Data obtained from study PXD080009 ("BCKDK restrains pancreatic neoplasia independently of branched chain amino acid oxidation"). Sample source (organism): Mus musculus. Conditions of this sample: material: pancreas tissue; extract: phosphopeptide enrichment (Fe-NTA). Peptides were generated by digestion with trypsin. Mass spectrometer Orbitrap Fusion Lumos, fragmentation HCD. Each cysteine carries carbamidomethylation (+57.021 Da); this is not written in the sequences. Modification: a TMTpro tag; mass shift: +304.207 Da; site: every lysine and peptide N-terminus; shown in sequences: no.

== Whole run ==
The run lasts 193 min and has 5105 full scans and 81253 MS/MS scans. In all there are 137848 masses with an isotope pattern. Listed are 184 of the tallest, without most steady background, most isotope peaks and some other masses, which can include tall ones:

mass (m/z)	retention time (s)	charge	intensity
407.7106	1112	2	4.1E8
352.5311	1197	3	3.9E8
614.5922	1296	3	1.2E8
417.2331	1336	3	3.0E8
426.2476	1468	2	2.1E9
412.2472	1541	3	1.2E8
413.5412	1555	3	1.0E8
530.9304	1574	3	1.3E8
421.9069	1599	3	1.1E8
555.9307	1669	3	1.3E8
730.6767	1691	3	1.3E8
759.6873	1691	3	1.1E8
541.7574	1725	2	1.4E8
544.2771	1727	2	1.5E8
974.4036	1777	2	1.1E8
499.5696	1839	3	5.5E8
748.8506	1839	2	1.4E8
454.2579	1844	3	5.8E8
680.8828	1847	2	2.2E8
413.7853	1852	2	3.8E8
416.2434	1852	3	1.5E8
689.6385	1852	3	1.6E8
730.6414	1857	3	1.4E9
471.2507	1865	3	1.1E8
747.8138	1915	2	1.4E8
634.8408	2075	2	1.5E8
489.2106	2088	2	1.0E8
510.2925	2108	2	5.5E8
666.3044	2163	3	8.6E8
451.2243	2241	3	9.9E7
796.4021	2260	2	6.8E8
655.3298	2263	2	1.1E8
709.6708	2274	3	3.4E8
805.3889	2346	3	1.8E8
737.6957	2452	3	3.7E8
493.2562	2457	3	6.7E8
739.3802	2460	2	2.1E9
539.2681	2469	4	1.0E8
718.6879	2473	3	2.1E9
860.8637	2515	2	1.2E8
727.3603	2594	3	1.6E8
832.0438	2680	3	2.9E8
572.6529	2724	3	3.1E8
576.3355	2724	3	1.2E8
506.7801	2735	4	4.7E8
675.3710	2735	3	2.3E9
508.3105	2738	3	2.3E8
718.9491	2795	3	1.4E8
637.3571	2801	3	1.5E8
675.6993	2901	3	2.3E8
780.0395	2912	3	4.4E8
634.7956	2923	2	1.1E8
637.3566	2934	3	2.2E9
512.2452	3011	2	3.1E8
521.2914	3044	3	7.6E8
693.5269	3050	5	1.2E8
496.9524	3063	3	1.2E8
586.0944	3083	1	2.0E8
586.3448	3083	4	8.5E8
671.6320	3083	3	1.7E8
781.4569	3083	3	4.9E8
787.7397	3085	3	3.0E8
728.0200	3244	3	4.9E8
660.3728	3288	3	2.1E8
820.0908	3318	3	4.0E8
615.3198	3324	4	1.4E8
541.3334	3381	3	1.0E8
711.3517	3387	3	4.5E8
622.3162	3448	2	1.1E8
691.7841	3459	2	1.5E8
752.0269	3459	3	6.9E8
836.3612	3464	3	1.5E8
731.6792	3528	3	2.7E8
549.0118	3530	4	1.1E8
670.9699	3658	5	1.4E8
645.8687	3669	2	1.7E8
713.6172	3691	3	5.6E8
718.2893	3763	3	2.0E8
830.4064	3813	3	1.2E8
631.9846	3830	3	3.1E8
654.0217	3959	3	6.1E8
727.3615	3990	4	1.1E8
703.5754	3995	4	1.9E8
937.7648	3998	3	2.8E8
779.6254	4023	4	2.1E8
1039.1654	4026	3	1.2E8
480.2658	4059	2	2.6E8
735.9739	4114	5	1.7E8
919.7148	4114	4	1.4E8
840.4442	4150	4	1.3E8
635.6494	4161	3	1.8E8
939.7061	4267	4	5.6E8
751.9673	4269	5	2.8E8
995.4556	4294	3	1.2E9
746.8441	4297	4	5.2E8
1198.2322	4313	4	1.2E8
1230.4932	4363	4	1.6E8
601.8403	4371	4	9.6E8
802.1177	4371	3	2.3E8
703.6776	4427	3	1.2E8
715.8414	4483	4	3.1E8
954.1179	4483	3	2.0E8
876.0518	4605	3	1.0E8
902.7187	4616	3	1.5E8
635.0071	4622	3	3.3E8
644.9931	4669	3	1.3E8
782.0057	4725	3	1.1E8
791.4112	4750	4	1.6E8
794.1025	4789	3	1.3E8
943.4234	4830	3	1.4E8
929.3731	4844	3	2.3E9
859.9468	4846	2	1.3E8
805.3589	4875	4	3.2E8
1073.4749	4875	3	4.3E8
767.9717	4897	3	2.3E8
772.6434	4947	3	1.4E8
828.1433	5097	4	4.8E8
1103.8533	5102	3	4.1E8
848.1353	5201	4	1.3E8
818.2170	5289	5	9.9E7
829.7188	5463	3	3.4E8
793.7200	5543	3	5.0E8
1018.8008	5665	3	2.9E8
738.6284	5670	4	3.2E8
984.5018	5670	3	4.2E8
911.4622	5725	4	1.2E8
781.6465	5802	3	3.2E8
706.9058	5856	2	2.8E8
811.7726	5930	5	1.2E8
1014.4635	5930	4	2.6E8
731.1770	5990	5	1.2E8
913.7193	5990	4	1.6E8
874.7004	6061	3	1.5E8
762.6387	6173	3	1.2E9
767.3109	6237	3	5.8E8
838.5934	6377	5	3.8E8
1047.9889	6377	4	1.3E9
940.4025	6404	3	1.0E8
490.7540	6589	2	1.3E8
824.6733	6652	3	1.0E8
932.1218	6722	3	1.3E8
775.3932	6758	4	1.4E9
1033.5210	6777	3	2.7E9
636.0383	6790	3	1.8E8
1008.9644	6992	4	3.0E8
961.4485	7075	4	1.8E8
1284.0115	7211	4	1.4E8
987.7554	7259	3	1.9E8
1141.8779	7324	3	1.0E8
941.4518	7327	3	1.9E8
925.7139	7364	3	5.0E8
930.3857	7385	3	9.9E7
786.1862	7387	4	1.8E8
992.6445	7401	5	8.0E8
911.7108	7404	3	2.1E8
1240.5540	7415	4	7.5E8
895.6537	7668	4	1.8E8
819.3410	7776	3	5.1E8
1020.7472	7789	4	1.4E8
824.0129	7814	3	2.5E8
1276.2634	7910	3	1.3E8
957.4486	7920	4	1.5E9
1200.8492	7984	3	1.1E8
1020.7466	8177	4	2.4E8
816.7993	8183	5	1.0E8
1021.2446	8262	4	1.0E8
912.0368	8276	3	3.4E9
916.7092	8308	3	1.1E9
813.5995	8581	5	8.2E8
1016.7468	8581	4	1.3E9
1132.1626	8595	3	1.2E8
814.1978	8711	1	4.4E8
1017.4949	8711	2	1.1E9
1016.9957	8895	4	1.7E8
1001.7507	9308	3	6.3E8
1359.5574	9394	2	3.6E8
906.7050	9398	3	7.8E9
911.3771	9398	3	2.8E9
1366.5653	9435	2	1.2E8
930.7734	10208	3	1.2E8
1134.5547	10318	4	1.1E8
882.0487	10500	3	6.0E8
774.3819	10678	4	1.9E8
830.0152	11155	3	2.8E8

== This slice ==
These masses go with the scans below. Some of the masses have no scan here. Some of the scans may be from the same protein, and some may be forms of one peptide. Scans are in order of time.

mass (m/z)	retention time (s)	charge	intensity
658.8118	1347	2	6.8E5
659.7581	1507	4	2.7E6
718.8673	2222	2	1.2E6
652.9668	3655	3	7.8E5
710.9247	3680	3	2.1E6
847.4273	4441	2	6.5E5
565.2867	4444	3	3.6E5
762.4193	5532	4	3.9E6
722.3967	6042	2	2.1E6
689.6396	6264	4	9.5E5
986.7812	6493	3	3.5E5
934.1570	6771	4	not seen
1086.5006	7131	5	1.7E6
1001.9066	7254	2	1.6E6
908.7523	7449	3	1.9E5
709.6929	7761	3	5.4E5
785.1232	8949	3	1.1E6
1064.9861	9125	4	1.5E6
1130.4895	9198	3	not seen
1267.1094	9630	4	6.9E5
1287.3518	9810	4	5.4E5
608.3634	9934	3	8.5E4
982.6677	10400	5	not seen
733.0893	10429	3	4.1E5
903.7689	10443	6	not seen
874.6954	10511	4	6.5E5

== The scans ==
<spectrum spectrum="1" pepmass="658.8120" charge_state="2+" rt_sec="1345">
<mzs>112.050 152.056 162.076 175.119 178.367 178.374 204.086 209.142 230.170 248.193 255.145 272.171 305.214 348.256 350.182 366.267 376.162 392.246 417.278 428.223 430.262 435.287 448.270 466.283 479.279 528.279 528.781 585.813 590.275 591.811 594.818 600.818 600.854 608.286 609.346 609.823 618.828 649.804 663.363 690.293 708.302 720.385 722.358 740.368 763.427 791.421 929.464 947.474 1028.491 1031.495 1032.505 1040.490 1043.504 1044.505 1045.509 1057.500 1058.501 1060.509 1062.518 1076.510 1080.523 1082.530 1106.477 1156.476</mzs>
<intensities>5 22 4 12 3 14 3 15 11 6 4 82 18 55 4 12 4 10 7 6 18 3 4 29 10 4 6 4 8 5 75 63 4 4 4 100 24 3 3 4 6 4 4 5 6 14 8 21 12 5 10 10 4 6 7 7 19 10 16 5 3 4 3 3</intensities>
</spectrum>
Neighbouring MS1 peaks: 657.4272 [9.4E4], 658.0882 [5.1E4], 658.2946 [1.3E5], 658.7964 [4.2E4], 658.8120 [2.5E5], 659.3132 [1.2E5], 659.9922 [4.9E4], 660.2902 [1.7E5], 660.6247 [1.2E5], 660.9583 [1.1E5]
Marked peaks:
609.823  p-H3PO4 2+
272.171  y2
947.474  b8-H3PO4
305.214  whole tag
791.421  b6
175.119  y1
479.279  b2
392.246  b1
763.427  a6
428.223  y4-H3PO4
740.368  y8-H3PO4
255.145  y2-NH3
720.385  b5
649.804  p-H2O 2+
663.363  b4
Assignment: SSPSGASS(ph)PR [95%]

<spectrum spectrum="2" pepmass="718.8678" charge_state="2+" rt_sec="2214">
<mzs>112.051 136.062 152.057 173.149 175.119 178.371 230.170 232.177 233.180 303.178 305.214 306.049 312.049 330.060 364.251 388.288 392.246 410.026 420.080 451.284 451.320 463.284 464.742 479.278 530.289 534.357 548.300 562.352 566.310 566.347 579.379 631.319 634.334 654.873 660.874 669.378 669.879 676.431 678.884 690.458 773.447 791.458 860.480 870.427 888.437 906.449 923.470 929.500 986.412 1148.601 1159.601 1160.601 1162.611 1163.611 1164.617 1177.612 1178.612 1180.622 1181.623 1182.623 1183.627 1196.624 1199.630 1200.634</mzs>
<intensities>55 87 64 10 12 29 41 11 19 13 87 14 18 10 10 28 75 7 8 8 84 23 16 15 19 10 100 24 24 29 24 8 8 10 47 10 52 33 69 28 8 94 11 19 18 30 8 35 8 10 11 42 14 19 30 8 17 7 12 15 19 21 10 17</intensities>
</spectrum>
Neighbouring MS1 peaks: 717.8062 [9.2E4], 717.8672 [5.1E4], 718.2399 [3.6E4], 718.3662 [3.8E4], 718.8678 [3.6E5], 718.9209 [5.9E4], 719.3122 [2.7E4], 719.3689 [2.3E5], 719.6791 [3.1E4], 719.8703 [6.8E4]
Marked peaks:
548.300  b3-H3PO4
791.458  y4
305.214  whole tag
451.320  y1
392.246  b1
669.879  p-H3PO4 2+
566.347  y2
888.437  b6-H3PO4
479.278  b2
860.480  y5-H3PO4
364.251  a1
773.447  y4-H2O
451.284  a2
986.412  b6
Assignment: SSS(ph)PQDK [99%]

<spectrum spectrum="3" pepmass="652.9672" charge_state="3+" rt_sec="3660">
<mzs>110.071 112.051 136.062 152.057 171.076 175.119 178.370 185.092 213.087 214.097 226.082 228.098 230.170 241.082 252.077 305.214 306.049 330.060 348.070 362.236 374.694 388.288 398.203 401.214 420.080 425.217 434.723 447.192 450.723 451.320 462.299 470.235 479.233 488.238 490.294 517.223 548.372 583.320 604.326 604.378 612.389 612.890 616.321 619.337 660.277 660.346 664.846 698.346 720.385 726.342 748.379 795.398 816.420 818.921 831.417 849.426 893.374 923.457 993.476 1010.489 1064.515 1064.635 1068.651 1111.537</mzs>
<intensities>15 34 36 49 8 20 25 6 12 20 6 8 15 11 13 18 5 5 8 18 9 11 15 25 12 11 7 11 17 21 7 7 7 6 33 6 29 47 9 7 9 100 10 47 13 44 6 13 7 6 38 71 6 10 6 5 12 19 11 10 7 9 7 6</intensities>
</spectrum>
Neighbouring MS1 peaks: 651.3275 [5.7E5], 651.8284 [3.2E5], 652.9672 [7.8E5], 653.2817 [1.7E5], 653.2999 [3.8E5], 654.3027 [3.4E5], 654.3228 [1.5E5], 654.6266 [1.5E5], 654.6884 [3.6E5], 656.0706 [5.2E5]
Marked peaks:
795.398  y7-H3PO4
619.337  b3
583.320  y5-H3PO4
748.379  b4
490.294  b2
401.214  y3
175.119  y1
923.457  y9-H3PO4
305.214  whole tag
362.236  b1
398.203  y7-H3PO4 2+
698.346  y6-H3PO4
893.374  y7
993.476  b7
447.192  y7 2+
1010.489  y10-H3PO4
462.299  a2
470.235  y4-H3PO4
720.385  a4
1064.515  b8
1111.537  y11-H3PO4
831.417  b5-H2O
849.426  b5
Assignment: GQEETSGAPDLS(ph)PER [99%]

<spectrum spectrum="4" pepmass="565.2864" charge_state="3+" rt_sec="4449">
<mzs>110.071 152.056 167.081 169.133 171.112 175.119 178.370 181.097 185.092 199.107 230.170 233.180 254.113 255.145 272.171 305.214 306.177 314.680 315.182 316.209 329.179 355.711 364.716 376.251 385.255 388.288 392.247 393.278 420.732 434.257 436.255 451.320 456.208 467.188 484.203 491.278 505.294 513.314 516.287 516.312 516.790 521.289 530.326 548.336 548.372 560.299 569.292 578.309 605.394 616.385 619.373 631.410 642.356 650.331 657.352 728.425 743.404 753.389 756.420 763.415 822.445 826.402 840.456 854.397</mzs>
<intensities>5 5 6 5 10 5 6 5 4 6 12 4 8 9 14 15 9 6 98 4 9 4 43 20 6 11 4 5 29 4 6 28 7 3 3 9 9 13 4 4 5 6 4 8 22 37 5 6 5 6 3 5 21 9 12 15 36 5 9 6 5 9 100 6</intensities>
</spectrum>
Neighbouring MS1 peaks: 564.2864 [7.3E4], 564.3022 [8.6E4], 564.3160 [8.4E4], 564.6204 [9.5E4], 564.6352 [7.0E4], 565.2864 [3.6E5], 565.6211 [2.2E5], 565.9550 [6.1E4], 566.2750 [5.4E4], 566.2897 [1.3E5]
Marked peaks:
840.456  y7
560.299  b3-H3PO4
743.404  y6
420.732  y7 2+
642.356  y5
376.251  b1
305.214  whole tag
272.171  y2
513.314  y4
657.352  b4-H3PO4
171.112  PT-CO internal
491.278  b2
756.420  b5-H3PO4
826.402  a5
255.145  y2-NH3
456.208  PTEQ internal
199.107  PT internal
385.255  y3
854.397  b5
175.119  y1
822.445  y7-H2O
181.097  PT-H2O internal
569.292  PTEQL internal
Assignment: ADS(ph)PVPTEQLPR [99%]

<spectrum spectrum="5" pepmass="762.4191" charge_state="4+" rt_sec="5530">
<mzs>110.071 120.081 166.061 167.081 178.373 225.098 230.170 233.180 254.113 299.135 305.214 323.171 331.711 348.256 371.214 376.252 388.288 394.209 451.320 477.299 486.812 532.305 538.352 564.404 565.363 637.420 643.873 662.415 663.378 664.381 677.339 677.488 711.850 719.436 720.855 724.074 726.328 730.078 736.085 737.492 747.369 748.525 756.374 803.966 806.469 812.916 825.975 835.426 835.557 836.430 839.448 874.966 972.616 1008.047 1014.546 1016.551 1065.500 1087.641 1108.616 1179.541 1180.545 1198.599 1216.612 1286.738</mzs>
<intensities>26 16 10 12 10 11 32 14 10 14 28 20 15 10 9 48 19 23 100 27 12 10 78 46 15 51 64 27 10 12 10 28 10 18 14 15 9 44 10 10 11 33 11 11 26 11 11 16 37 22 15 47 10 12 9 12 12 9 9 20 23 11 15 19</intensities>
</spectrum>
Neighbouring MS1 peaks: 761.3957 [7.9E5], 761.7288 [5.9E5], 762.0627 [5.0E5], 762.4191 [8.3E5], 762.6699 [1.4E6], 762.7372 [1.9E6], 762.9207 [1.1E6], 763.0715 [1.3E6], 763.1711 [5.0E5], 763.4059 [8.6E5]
Marked peaks:
451.320  y1
643.873  b10-H3PO4 2+
874.966  b14 2+
305.214  whole tag
662.415  y3
806.469  y5
394.209  APPQ internal
323.171  PPQ internal
1286.738  b10-H3PO4
719.436  y4
331.711  y3 2+
565.363  y2
839.448  b13 2+
825.975  b14-H3PO4 2+
Assignment: LS(ph)AVSSRPTTPPVAPPQAVSGPNK [35%]; LSAVS(ph)SRPTTPPVAPPQAVSGPNK [25%]; LSAVSSRPTT(ph)PPVAPPQAVSGPNK [15%]; LSAVSS(ph)RPTTPPVAPPQAVSGPNK [10%]; anything else [15%]
The doubt is over which residue is modified.

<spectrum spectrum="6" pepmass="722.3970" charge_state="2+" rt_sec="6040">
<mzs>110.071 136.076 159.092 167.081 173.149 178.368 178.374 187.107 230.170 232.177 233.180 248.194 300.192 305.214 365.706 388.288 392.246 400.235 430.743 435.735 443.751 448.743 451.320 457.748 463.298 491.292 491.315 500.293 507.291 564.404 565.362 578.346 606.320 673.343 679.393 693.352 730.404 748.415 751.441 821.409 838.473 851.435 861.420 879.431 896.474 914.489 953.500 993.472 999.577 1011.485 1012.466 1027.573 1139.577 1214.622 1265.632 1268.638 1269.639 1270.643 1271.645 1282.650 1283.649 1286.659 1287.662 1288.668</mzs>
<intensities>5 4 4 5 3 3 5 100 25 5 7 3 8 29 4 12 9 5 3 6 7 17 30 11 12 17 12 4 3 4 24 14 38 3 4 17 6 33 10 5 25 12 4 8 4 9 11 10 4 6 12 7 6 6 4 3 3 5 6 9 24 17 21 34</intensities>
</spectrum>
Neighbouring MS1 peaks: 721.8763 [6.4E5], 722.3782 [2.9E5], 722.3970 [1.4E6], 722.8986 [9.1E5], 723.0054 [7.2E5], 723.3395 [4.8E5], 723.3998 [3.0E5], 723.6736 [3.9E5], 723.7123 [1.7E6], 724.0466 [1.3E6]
Marked peaks:
451.320  y1
305.214  whole tag
838.473  y5
565.362  y2
578.346  a3
491.315  b2
953.500  y6
993.472  b7
392.246  b1
879.431  b6
861.420  b6-H2O
Assignment: SVDEGSNK [95%]

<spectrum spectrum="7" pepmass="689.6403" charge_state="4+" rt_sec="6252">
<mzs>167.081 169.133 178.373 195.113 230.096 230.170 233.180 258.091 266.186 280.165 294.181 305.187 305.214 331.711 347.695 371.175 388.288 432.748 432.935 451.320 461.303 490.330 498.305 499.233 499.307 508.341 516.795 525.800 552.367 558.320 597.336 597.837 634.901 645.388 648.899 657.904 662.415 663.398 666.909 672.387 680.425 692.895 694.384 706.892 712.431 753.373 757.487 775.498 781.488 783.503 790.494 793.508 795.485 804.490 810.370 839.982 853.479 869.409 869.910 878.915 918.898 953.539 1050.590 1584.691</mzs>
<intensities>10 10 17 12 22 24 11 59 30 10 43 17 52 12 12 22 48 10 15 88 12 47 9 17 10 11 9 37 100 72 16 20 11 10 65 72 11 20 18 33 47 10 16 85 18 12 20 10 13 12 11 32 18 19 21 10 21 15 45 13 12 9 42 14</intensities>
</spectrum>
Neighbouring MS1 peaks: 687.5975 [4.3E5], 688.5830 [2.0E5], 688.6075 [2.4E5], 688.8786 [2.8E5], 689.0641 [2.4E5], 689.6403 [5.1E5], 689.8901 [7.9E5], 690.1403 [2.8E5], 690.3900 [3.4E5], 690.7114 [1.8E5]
Marked peaks:
552.367  y2
451.320  y1
706.892  b8 2+
558.320  b3-H3PO4
657.904  b8-H3PO4 2+
258.091  PC internal
305.214  whole tag
680.425  y3
490.330  GK internal
294.181  PPV internal
1050.590  y6
525.800  y6 2+
672.387  y9 2+
793.508  y4
230.096  PC-CO internal
371.175  PCL internal
853.479  b11 2+
810.370  b5
757.487  PGLGK internal
663.398  y3-NH3
804.490  b11-H3PO4 2+
499.233  PCLQ internal
195.113  PP internal
331.711  y3-H2O 2+
461.303  a2
662.415  y3-H2O
775.498  y4-H2O
953.539  y5
516.795  y6-H2O 2+
Assignment: PSS(ph)PGLGKPPVPCLQTK [80%]; PS(ph)SPGLGKPPVPCLQTK [15%]
The doubt is over which residue is modified.

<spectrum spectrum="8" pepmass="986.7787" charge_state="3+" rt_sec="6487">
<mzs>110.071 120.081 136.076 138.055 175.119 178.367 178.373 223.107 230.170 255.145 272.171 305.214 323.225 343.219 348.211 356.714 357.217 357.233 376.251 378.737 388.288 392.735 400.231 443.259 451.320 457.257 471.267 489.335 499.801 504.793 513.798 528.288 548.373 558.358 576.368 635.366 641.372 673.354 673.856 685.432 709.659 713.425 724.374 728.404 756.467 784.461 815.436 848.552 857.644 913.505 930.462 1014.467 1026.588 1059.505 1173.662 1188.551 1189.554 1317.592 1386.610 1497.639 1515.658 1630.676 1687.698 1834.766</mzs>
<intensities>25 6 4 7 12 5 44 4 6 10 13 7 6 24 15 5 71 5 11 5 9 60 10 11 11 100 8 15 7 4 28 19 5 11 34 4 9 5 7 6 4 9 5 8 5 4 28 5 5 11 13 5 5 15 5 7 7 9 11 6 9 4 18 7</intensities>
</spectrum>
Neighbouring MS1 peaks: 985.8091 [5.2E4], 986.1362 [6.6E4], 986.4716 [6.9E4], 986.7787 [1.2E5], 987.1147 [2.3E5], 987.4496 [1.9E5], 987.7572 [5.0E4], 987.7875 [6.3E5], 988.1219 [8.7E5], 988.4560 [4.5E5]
Marked peaks:
457.257  b6 2+
357.217  b4 2+
392.735  b5 2+
576.368  b3
513.798  b7 2+
815.436  y9
110.071  immonium H
528.288  y6
1687.698  y17-H3PO4
489.335  b2
1059.505  y11
348.211  b4-H2O 2+
930.462  y10
272.171  y2
175.119  y1
913.505  b6
376.251  b1
1386.610  y14-H3PO4
558.358  b3-H2O
400.231  y4
255.145  y2-NH3
713.425  b4
1515.658  y15-H3PO4
641.372  y7
1317.592  y13
471.267  y5
728.404  y8
305.214  whole tag
673.856  b10 2+ isotope
1834.766  y18-H3PO4
1189.554  y12 isotope
1188.551  y12
120.081  immonium F
685.432  a4
673.354  b10 2+
1173.662  b8
756.467  a5
548.373  a3
1026.588  b7
1630.676  y16-H3PO4
784.461  b5
504.793  b7-H2O 2+
Assignment: ALSHAELFGDES(ph)EEEDSSLGAGAPR [99%]

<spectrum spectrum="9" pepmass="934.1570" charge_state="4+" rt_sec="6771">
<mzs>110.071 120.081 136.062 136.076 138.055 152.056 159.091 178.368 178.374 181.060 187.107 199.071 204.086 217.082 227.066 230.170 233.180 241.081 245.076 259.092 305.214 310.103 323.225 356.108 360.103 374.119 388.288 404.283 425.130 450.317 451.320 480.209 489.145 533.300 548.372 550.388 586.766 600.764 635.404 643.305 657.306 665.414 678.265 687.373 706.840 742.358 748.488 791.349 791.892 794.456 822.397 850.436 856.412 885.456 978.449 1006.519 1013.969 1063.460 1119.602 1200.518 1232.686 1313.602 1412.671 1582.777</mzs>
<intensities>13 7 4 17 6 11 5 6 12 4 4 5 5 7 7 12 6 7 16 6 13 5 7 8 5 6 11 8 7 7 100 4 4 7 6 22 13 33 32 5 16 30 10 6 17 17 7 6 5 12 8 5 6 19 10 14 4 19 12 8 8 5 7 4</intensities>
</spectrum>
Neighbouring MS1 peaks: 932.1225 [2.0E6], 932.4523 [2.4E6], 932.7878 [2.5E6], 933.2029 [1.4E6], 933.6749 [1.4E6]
Marked peaks:
136.076  immonium Y
305.214  whole tag
120.081  immonium F
856.412  b12 2+
791.892  b11 2+
1582.777  b11
Assignment: CRLSGVGQPYCECNSGFTGDSCDREISCR selected as M+2 [30%]; VSGY(ph)DIQEIDGTEEGEQAEM(ox)ETSVMAEDIR selected as M+2 [10%]; anything else [60%]

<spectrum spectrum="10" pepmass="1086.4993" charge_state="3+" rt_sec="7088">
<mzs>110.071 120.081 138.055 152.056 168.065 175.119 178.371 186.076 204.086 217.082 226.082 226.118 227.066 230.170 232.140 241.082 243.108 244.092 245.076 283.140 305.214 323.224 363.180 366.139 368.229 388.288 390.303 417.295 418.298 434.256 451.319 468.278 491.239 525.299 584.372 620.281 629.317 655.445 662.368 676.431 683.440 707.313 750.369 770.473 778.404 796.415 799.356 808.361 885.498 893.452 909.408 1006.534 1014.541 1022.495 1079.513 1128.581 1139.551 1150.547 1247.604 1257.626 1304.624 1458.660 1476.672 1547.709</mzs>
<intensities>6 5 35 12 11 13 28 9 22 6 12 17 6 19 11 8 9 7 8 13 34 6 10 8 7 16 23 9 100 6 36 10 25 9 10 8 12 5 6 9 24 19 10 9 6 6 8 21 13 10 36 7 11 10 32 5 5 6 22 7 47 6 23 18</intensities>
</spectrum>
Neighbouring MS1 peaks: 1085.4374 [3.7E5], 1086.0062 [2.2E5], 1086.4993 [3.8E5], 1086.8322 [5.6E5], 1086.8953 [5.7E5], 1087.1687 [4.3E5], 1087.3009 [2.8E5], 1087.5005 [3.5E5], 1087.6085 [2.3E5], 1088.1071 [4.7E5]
Marked peaks:
418.298  b1
1304.624  y14
909.408  y9
305.214  whole tag
1079.513  y11
491.239  y5
683.440  b4-H3PO4
1476.672  y16
390.303  a1
1247.604  y13
808.361  y8
707.313  y7
1547.709  y17
226.118  GPA internal
175.119  y1
885.498  b6-H3PO4
283.140  GPAG internal
226.082  EN-H2O internal
1014.541  b7-H3PO4
232.140  y2
363.180  y3
1022.495  y10
584.372  b3-H3PO4
770.473  b5-H3PO4
243.108  NQ internal
245.076  DE internal
620.281  y6
244.092  EN internal
1257.626  b9-H3PO4
1150.547  y12
1458.660  y16-H2O
227.066  DE-H2O internal
217.082  SE internal
1128.581  b8-H3PO4
Assignment: LPS(ph)VSDENENQLAGDGPAGLTTSEGAMGR [70%]; LPSVS(ph)DENENQLAGDGPAGLTTSEGAMGR [25%]
The doubt is over which residue is modified.

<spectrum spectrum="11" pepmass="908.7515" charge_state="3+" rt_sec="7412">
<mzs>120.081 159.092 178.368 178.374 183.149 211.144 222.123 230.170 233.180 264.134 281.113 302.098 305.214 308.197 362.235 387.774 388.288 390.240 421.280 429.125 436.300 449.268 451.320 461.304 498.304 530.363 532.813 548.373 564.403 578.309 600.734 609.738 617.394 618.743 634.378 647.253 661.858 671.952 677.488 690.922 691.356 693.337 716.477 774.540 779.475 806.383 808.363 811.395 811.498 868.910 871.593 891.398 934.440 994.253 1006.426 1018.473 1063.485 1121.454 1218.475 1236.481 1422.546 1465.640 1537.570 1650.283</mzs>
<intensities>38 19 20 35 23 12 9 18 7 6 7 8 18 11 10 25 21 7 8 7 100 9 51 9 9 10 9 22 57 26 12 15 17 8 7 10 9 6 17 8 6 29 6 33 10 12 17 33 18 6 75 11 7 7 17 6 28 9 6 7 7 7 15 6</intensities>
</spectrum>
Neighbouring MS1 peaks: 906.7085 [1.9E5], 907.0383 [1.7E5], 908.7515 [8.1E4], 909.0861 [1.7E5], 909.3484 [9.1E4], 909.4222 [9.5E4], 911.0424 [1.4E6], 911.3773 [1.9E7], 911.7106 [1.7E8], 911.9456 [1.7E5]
Marked peaks:
436.300  y5 2+
871.593  y5
564.403  y2
451.320  y1
120.081  immonium F
774.540  y4
693.337  b4
578.309  b3
387.774  y4 2+
183.149  PI-CO internal
305.214  whole tag
808.363  b5
677.488  y3
1006.426  b7-H3PO4
1537.570  b12-H3PO4
211.144  PI internal
308.197  PPI internal
891.398  b6-H3PO4
362.235  b1
1121.454  b8-H3PO4
449.268  b2
302.098  DGE internal
421.280  PPIL internal
1422.546  b11-H3PO4
1236.481  b9-H3PO4
Assignment: GSEDDT(ph)DDDGEDFAPPILK [99%]

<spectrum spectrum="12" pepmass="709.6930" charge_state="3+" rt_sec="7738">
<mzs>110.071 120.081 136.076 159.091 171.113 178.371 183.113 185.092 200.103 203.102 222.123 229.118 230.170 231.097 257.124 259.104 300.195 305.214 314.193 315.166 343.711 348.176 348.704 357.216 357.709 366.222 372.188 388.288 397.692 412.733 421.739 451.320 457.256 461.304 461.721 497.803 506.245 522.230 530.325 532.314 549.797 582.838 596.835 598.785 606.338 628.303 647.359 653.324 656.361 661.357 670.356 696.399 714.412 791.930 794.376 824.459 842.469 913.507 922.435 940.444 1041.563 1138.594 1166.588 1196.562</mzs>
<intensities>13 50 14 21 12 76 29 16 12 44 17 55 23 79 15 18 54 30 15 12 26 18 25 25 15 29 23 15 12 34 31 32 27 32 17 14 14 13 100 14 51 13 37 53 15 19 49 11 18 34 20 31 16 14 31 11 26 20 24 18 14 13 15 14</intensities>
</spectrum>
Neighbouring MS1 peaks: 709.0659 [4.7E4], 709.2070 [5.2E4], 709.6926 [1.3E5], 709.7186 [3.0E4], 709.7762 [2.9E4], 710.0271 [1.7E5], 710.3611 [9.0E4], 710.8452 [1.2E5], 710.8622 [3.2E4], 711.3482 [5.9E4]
Marked peaks:
530.325  b3-H3PO4
229.118  y2-H2O
461.304  b2
794.376  b5-H2O
305.214  whole tag
842.469  b6-H3PO4
922.435  b6-H2O
372.188  LGSN internal
913.507  b7-H3PO4
628.303  b3
940.444  b6
656.361  y6-H2O
348.176  y3
259.104  GSN internal
714.412  b5-H3PO4
257.124  AQG internal
1196.562  b9
1041.563  b8-H3PO4
315.166  SNL internal
Assignment: GVS(ph)PSQAQGLGSNLVTEV [90%]

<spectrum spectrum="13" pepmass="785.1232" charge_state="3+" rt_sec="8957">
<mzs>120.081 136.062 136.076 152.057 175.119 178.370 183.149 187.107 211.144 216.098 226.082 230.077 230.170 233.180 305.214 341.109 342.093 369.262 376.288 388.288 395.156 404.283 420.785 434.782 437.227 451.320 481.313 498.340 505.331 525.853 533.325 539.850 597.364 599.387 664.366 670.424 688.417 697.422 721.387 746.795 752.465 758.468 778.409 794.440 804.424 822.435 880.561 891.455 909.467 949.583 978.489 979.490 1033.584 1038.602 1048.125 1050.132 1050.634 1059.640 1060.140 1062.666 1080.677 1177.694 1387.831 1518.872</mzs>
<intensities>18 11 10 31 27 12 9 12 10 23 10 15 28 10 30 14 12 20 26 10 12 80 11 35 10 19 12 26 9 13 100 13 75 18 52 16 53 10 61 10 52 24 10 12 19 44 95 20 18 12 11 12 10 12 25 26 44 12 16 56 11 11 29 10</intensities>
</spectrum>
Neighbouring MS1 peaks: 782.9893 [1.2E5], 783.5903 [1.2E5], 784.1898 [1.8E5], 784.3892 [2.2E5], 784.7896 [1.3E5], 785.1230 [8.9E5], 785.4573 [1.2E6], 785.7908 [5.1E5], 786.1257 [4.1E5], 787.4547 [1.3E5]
Marked peaks:
880.561  y8
597.364  b5 2+
1062.666  y10-H3PO4
688.417  b7-H3PO4 2+
752.465  p-H3PO4 3+
434.782  b2 2+
305.214  whole tag
1387.831  y13-H3PO4
175.119  y1
498.340  y4
369.262  b1 2+
599.387  y5
670.424  y6
539.850  b4 2+
481.313  y4-NH3
949.583  y9-H3PO4
1177.694  y11-H3PO4
1033.584  b13 2+
1518.872  y14-H3PO4
Assignment: KMPLDLS(ph)PLATPIIR [99%]

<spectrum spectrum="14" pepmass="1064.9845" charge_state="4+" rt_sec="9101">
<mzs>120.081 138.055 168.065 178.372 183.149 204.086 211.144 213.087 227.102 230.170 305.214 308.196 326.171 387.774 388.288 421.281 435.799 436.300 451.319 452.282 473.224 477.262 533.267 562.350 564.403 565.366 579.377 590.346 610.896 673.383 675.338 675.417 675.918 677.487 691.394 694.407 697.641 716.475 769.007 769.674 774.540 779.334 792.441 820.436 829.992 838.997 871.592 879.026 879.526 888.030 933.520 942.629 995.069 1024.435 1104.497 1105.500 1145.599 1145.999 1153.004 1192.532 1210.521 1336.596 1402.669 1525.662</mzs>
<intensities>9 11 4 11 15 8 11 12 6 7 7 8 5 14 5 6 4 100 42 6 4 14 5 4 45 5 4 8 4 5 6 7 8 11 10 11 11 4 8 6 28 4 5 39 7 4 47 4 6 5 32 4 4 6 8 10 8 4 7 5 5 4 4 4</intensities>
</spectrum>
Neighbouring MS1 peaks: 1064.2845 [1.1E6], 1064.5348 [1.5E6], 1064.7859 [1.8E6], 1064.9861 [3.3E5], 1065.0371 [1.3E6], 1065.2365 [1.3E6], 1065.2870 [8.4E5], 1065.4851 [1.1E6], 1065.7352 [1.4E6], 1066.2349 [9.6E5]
Against scan 11, the neutral mass is about 1532.68 Da heavier. The peaks in common include that scan's y1, y2, y3, y4, y4 2+, y5 and y5 2+.
Marked peaks:
436.300  y5 2+
871.592  y5
564.403  y2
451.319  y1
820.436  b5
933.520  b6
774.540  y4
183.149  LP-CO internal
477.262  b2
387.774  y4 2+
211.144  LP internal
677.487  y3
691.394  b4
120.081  immonium F
590.346  b3
308.196  PPI internal
305.214  whole tag
421.281  PPIL internal
1210.521  y19 2+
673.383  b4-H2O
792.441  a5
942.629  y6
562.350  a3
Assignment: GDLTELPNGLGET(ph)RGS(ph)EDDTDDDGEDFAPPILK [55%]; GDLTELPNGLGETRGS(ph)EDDT(ph)DDDGEDFAPPILK [20%]; GDLTELPNGLGET(ph)RGSEDDT(ph)DDDGEDFAPPILK [10%]
The doubt is over which residue is modified.

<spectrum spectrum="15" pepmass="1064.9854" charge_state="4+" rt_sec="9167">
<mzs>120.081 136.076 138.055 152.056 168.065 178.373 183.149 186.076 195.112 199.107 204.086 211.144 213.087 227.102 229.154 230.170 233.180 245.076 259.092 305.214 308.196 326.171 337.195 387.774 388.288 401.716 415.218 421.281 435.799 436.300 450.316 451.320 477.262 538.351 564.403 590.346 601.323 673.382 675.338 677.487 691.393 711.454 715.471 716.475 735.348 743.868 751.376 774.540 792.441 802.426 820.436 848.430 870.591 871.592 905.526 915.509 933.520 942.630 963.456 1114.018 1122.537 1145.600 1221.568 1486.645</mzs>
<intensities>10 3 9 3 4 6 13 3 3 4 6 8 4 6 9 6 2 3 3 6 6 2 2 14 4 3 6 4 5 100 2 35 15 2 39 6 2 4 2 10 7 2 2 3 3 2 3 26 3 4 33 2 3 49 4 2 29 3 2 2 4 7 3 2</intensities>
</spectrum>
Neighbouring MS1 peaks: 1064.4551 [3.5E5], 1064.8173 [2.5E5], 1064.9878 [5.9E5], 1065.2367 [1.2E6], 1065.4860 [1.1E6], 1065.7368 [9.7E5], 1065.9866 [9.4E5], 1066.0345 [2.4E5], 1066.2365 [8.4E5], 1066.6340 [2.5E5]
Marked peaks:
436.300  y5 2+
871.592  y5
564.403  y2
451.320  y1
820.436  b5
933.520  b6
774.540  y4
477.262  b2
387.774  y4 2+
183.149  LP-CO internal
677.487  y3
120.081  immonium F
211.144  LP internal
691.393  b4
305.214  whole tag
308.196  PPI internal
590.346  b3
905.526  a6
802.426  b5-H2O
421.281  PPIL internal
673.382  b4-H2O
195.112  PP internal
792.441  a5
942.630  y6
245.076  ED internal
915.509  b6-H2O
Assignment: GDLTELPNGLGETRGS(ph)EDDT(ph)DDDGEDFAPPILK [35%]; GDLTELPNGLGET(ph)RGS(ph)EDDTDDDGEDFAPPILK [35%]; GDLTELPNGLGET(ph)RGSEDDT(ph)DDDGEDFAPPILK [20%]
The doubt is over which residue is modified.

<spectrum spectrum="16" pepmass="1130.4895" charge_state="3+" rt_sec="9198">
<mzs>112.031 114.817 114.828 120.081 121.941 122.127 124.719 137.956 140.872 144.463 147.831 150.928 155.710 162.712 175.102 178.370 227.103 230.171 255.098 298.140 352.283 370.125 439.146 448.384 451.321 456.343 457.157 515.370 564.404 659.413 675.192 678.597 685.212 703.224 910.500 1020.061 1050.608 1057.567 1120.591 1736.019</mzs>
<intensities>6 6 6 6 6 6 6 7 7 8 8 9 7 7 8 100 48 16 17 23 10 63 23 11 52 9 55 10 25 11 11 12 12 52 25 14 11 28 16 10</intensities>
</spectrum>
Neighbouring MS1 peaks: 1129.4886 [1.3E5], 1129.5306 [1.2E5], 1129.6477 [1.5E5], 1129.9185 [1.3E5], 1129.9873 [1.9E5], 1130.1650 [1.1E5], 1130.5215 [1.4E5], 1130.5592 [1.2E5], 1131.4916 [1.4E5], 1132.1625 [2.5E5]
Marked peaks: no ion series assigned
Assignment: no peptide assigned

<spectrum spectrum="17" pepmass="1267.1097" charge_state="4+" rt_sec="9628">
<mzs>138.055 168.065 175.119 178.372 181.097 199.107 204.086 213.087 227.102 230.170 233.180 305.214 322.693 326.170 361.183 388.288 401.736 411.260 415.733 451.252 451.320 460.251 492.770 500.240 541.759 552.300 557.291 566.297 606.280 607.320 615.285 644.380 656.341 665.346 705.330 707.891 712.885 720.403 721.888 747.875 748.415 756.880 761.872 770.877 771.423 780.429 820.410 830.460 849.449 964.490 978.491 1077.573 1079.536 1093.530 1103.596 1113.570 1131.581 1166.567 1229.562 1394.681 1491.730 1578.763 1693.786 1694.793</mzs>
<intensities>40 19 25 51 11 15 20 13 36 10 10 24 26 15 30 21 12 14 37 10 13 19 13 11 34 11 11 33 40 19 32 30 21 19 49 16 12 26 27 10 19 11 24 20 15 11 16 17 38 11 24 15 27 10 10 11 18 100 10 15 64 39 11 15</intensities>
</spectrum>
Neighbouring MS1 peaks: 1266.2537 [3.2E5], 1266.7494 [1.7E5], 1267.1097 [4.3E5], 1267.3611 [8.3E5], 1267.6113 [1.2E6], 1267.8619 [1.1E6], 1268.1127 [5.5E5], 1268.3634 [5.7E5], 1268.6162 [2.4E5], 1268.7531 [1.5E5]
Marked peaks:
1166.567  y10
1491.730  y13
705.330  b9-H2O 2+
606.280  b7-H2O 2+
1578.763  y14
849.449  y7
415.733  b4-H3PO4 2+
227.102  EP internal
541.759  b6-H2O 2+
566.297  b7-H3PO4 2+
615.285  b7 2+
644.380  b3-H3PO4
361.183  y3
1079.536  y9
721.888  b10-H3PO4 2+
720.403  y6
322.693  b3-H3PO4 2+
175.119  y1
305.214  whole tag
761.872  b10-H2O 2+
978.491  y8
770.877  b10 2+
607.320  y5
748.415  EAKD internal
460.251  y4
665.346  b9-H3PO4 2+
1131.581  b7-H3PO4
830.460  b4-H3PO4
820.410  b11 2+
771.423  b11-H3PO4 2+
326.170  PEV internal
1694.793  y15 isotope
199.107  PT internal
1394.681  y12
411.260  PTLV internal
213.087  PD internal
1693.786  y15
181.097  y3 2+
500.240  b5 2+
1229.562  b7
451.252  b5-H3PO4 2+
Assignment: RNS(ph)WATEPTLVLDTEAKDEPDWEDSPEVSTEELFVGER [99%]

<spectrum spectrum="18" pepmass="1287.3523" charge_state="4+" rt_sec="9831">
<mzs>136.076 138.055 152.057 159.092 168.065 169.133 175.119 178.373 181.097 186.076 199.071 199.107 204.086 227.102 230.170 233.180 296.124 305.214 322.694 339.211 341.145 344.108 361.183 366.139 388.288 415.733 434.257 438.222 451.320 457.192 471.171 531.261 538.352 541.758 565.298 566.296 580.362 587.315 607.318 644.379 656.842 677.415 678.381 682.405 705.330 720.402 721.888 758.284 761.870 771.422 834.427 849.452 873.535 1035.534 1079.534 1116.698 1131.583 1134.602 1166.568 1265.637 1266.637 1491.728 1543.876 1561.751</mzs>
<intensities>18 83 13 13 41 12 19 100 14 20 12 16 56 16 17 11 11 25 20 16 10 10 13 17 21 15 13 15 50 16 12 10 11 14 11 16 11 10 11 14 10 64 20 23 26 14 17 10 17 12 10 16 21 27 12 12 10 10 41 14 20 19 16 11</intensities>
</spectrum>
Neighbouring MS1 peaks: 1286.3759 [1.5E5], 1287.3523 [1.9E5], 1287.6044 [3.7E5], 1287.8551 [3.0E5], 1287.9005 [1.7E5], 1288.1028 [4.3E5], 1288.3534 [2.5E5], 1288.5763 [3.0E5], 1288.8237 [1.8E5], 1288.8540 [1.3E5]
Marked peaks:
1166.568  y10
705.330  b9-H2O 2+
305.214  whole tag
322.694  b3-H3PO4 2+
1266.637  y11 isotope
175.119  y1
1491.728  y13
721.888  b10-H3PO4 2+
761.870  b10-H2O 2+
566.296  b7-H3PO4 2+
849.452  y7
415.733  b4-H3PO4 2+
541.758  b6-H2O 2+
720.402  y6
644.379  b3-H3PO4
1265.637  y11
181.097  y3 2+
361.183  y3
159.092  immonium W
771.422  b11-H3PO4 2+
1079.534  y9
607.318  y5
531.261  y9-H2O 2+
1131.583  b7-H3PO4
Assignment: RNS(ph)WATEPTLVLDTEAKDEPDWEDS(ph)PEVSTEELFVGER selected as M+1 [60%]; RNS(ph)WATEPTLVLDT(ph)EAKDEPDWEDSPEVSTEELFVGER selected as M+1 [15%]; RNS(ph)WATEPT(ph)LVLDTEAKDEPDWEDSPEVSTEELFVGER selected as M+1 [15%]
The doubt is over which residue is modified.

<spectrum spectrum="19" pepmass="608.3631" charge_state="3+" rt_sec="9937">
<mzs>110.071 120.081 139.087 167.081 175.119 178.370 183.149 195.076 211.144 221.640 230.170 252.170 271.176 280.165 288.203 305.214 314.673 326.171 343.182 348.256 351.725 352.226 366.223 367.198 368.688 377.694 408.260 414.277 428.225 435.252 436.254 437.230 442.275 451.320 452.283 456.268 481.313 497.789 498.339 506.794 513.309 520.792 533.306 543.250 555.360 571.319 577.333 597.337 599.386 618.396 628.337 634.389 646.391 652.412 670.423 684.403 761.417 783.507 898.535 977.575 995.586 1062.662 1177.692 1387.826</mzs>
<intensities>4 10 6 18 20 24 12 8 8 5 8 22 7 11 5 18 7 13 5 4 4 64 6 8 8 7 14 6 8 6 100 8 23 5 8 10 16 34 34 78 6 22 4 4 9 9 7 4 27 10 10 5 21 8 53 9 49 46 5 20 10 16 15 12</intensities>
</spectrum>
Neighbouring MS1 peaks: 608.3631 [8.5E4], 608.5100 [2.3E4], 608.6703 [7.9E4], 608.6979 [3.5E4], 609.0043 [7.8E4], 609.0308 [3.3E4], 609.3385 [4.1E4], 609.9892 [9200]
Compared with scan 13, the neutral mass is about 530.28 Da lighter. Shared peaks include scan 13's y1, y4, y5 and y6.
Marked peaks:
436.254  b1
670.423  y6
761.417  b4
783.507  y7
498.339  y4
599.386  y5
646.391  b3
175.119  y1
305.214  whole tag
167.081  S(-h2o)P internal
1062.662  y10
481.313  y4-NH3
1177.692  y11
408.260  a1
326.171  PLD internal
183.149  PL-CO internal
1387.826  y13
280.165  LS(-h2o)P internal
618.396  a3
211.144  PL internal
652.412  y6-H2O
271.176  y2-NH3
139.087  S(-h2o)P-CO internal
288.203  y2
533.306  b2
Assignment: MPLDLS(-h2o)PLATPIIR [85%]; anything else [15%]

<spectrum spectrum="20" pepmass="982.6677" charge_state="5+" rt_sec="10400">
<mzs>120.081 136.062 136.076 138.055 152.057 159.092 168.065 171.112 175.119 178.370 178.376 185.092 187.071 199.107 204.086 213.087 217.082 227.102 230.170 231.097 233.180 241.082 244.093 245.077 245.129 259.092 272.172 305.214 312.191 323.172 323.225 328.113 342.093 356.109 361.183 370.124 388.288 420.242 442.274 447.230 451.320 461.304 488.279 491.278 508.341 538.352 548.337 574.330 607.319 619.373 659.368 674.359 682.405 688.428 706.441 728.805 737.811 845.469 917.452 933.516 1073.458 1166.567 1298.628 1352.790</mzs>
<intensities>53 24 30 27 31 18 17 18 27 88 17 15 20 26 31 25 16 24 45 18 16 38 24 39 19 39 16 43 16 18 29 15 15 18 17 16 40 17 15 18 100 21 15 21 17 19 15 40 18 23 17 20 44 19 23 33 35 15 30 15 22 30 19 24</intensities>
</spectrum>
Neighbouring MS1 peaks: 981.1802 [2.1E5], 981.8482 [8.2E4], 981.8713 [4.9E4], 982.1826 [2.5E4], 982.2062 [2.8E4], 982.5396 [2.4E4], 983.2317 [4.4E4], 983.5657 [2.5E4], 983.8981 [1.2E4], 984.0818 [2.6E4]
Compared with scan 17, this peptide measures about 156.11 Da lighter. Recurring here: that scan's y1, y3, y5 and y10. Shifted by that mass: that scan's b7 to 1073.458 (b6 here).
Marked peaks:
120.081  immonium F
305.214  whole tag
1166.567  y10
175.119  y1
1073.458  b6
674.359  b3-H3PO4
607.319  y5
159.092  immonium W
361.183  y3
488.279  b2-H3PO4
Assignment: NS(ph)WATEPTLVLDTEAKDEPDWEDSPEVSTEELFVGER [55%]; anything else [45%]

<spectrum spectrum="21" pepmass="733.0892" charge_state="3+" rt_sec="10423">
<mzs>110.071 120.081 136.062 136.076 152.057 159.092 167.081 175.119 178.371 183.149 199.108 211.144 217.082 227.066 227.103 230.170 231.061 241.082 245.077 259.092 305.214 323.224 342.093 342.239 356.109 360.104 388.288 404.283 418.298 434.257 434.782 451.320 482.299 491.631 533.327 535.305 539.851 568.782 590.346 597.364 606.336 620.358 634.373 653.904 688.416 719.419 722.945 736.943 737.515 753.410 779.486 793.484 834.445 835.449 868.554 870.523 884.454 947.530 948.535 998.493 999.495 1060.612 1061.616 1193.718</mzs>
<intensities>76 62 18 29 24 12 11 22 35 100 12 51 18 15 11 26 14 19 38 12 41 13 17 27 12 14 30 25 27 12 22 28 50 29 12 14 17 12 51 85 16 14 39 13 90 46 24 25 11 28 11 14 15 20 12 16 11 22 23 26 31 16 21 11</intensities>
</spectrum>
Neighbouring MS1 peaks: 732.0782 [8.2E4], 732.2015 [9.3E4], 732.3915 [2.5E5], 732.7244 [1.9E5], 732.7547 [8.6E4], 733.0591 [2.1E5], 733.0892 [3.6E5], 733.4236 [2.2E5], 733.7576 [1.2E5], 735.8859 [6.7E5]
Relative to scan 13, this peptide measures about 156.10 Da lighter. Recurring here: scan 13's b2 2+, b4 2+ and b5 2+. Moved by the same mass: scan 13's y4 to 342.239 (y3 here).
Marked peaks:
688.416  b7-H3PO4 2+
597.364  b5 2+
305.214  whole tag
342.239  y3
736.943  b8-H3PO4 2+
434.782  b2 2+
539.851  b4 2+
793.484  y8-H3PO4
653.904  b6 2+
868.554  b2
1193.718  b5
737.515  b1
Assignment: KMPLDLS(ph)PLATPII [99%]

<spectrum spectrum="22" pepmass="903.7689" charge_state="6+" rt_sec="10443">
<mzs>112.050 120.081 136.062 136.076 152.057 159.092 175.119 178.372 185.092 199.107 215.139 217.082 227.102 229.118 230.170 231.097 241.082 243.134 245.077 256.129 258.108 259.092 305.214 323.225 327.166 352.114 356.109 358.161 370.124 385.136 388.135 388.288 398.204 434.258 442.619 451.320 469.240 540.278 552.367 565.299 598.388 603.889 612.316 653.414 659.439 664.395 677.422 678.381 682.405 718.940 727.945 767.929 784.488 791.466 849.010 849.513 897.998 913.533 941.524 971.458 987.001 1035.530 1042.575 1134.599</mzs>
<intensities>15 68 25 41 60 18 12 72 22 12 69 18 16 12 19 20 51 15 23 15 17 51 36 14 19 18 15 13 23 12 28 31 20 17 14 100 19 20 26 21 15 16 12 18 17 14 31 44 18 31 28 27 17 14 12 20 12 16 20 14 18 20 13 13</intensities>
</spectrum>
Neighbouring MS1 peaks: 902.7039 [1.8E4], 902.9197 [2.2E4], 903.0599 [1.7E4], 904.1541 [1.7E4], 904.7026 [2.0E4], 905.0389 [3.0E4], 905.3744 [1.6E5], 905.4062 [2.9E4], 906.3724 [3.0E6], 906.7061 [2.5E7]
Marked peaks:
451.320  y1
120.081  immonium F
136.076  immonium Y
305.214  whole tag
677.422  b7-H3PO4 2+
727.945  b8-H3PO4 2+
388.135  EEE internal
767.929  b8-H2O 2+
552.367  y2
370.124  EEE-H2O internal
849.513  b10-H3PO4 2+ isotope
653.414  y3
987.001  y13 2+
784.488  b9-H3PO4 2+
603.889  b6-H3PO4 2+
913.533  b11-H3PO4 2+
1042.575  b13-H3PO4 2+
358.161  VEE internal
897.998  b10 2+
849.010  b10-H3PO4 2+
Assignment: KISS(ph)LSFTLEEEEEGVEEEEEMAMYEEELEREEITTK [30%]; KISSLS(ph)FTLEEEEEGVEEEEEMAMYEEELEREEITTK [30%]; KIS(ph)SLSFTLEEEEEGVEEEEEMAMYEEELEREEITTK [25%]
The doubt is over which residue is modified.

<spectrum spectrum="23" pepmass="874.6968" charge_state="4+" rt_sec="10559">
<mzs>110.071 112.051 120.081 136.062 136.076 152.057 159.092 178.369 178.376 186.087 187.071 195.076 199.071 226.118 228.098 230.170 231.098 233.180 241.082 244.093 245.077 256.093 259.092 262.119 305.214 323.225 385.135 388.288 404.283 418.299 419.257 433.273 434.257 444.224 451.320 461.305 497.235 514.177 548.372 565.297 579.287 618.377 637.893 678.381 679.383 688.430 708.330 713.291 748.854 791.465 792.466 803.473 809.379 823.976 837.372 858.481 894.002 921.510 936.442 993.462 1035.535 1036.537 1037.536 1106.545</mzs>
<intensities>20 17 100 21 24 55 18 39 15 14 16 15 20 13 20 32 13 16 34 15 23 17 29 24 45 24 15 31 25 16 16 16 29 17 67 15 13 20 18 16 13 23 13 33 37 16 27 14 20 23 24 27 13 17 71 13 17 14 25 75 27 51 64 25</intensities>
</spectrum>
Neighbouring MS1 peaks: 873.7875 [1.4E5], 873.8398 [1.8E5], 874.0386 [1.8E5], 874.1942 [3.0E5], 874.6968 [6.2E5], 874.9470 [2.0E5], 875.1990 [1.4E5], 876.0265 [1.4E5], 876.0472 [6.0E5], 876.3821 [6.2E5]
Marked peaks:
120.081  immonium F
993.462  b6
837.372  b4
451.320  y1
305.214  whole tag
708.330  b3
1106.545  b7
936.442  b5
894.002  y10-H3PO4 2+
823.976  y8 2+
419.257  b1
579.287  b2
809.379  a4
858.481  y9-H3PO4 2+
Assignment: NCEEVGLFNELAS(ph)PFENEFKK selected as M+2 [99%]

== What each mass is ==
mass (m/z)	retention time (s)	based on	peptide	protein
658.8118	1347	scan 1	SSPSGASS(ph)PR	Mycbp2
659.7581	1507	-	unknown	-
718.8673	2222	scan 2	SSS(ph)PQDK	Mycbp2
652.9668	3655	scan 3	GQEETSGAPDLS(ph)PER	Apobr
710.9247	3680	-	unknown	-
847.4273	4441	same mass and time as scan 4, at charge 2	ADS(ph)PVPTEQLPR	Med26
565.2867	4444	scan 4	ADS(ph)PVPTEQLPR	Med26
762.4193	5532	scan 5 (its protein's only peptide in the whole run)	LS(ph)AVSSRPTTPPVAPPQAVSGPNK (site uncertain)	Taf9b (rests on one peptide)
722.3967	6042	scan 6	SVDEGSNK	Mycbp2
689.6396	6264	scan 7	PSS(ph)PGLGKPPVPCLQTK (site uncertain)	Med26
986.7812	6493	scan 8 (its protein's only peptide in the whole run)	ALSHAELFGDES(ph)EEEDSSLGAGAPR	Rexo1 (rests on one peptide)
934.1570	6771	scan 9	CRLSGVGQPYCECNSGFTGDSCDREISCR selected as M+2 (only a guess)	-
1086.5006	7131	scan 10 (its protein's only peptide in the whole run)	LPS(ph)VSDENENQLAGDGPAGLTTSEGAMGR (site uncertain)	Cnst (rests on one peptide)
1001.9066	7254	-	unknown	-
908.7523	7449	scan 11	GSEDDT(ph)DDDGEDFAPPILK	Hnf1a
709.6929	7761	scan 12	GVS(ph)PSQAQGLGSNLVTEV	Hnf1a
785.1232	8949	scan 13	KMPLDLS(ph)PLATPIIR	Atf2
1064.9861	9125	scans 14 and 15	GDLTELPNGLGET(ph)RGS(ph)EDDTDDDGEDFAPPILK (site uncertain)	Hnf1a
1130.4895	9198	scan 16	unknown	-
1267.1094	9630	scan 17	RNS(ph)WATEPTLVLDTEAKDEPDWEDSPEVSTEELFVGER	Apobr
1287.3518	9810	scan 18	RNS(ph)WATEPTLVLDTEAKDEPDWEDS(ph)PEVSTEELFVGER selected as M+1 (site uncertain)	Apobr
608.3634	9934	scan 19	MPLDLS(-h2o)PLATPIIR	Atf2
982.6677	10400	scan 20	NS(ph)WATEPTLVLDTEAKDEPDWEDSPEVSTEELFVGER (uncertain)	Apobr, if the peptide is right
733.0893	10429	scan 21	KMPLDLS(ph)PLATPII	Atf2
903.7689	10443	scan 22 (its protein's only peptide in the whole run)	KISS(ph)LSFTLEEEEEGVEEEEEMAMYEEELEREEITTK (site uncertain)	Fam50a (rests on one peptide)
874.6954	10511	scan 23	NCEEVGLFNELAS(ph)PFENEFKK selected as M+2	Atf2

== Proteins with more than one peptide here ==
- Scans 1, 2 and 6: 3 peptides of E3 ubiquitin-protein ligase MYCBP2 (Mycbp2, Q7TPH6). These scans cover residues 2904-2920 and 3031-3038 of its 4749 residues.
- Scans 3, 17 and 18: 2 peptides of Apolipoprotein B receptor (Apobr, Q8VBT6). These scans cover residues 396-433 and 473-487 of its 942 residues. Scan 20 may belong here too.
- Scans 4 and 7: 2 peptides of Mediator of RNA polymerase II transcription subunit 26 (Med26, Q7TN02). These scans cover residues 230-246 and 433-444 of its 588 residues.
- Scans 11, 12, 14 and 15: 3 peptides of Hepatocyte nuclear factor 1-alpha (Hnf1a, P22361). These scans cover residues 55-87 and 245-262 of its 628 residues.
- Scans 13, 19, 21 and 23: 4 peptides of Cyclic AMP-dependent transcription factor ATF-2 (Atf2, P16951). These scans cover residues 60-80 and 88-102 of its 487 residues.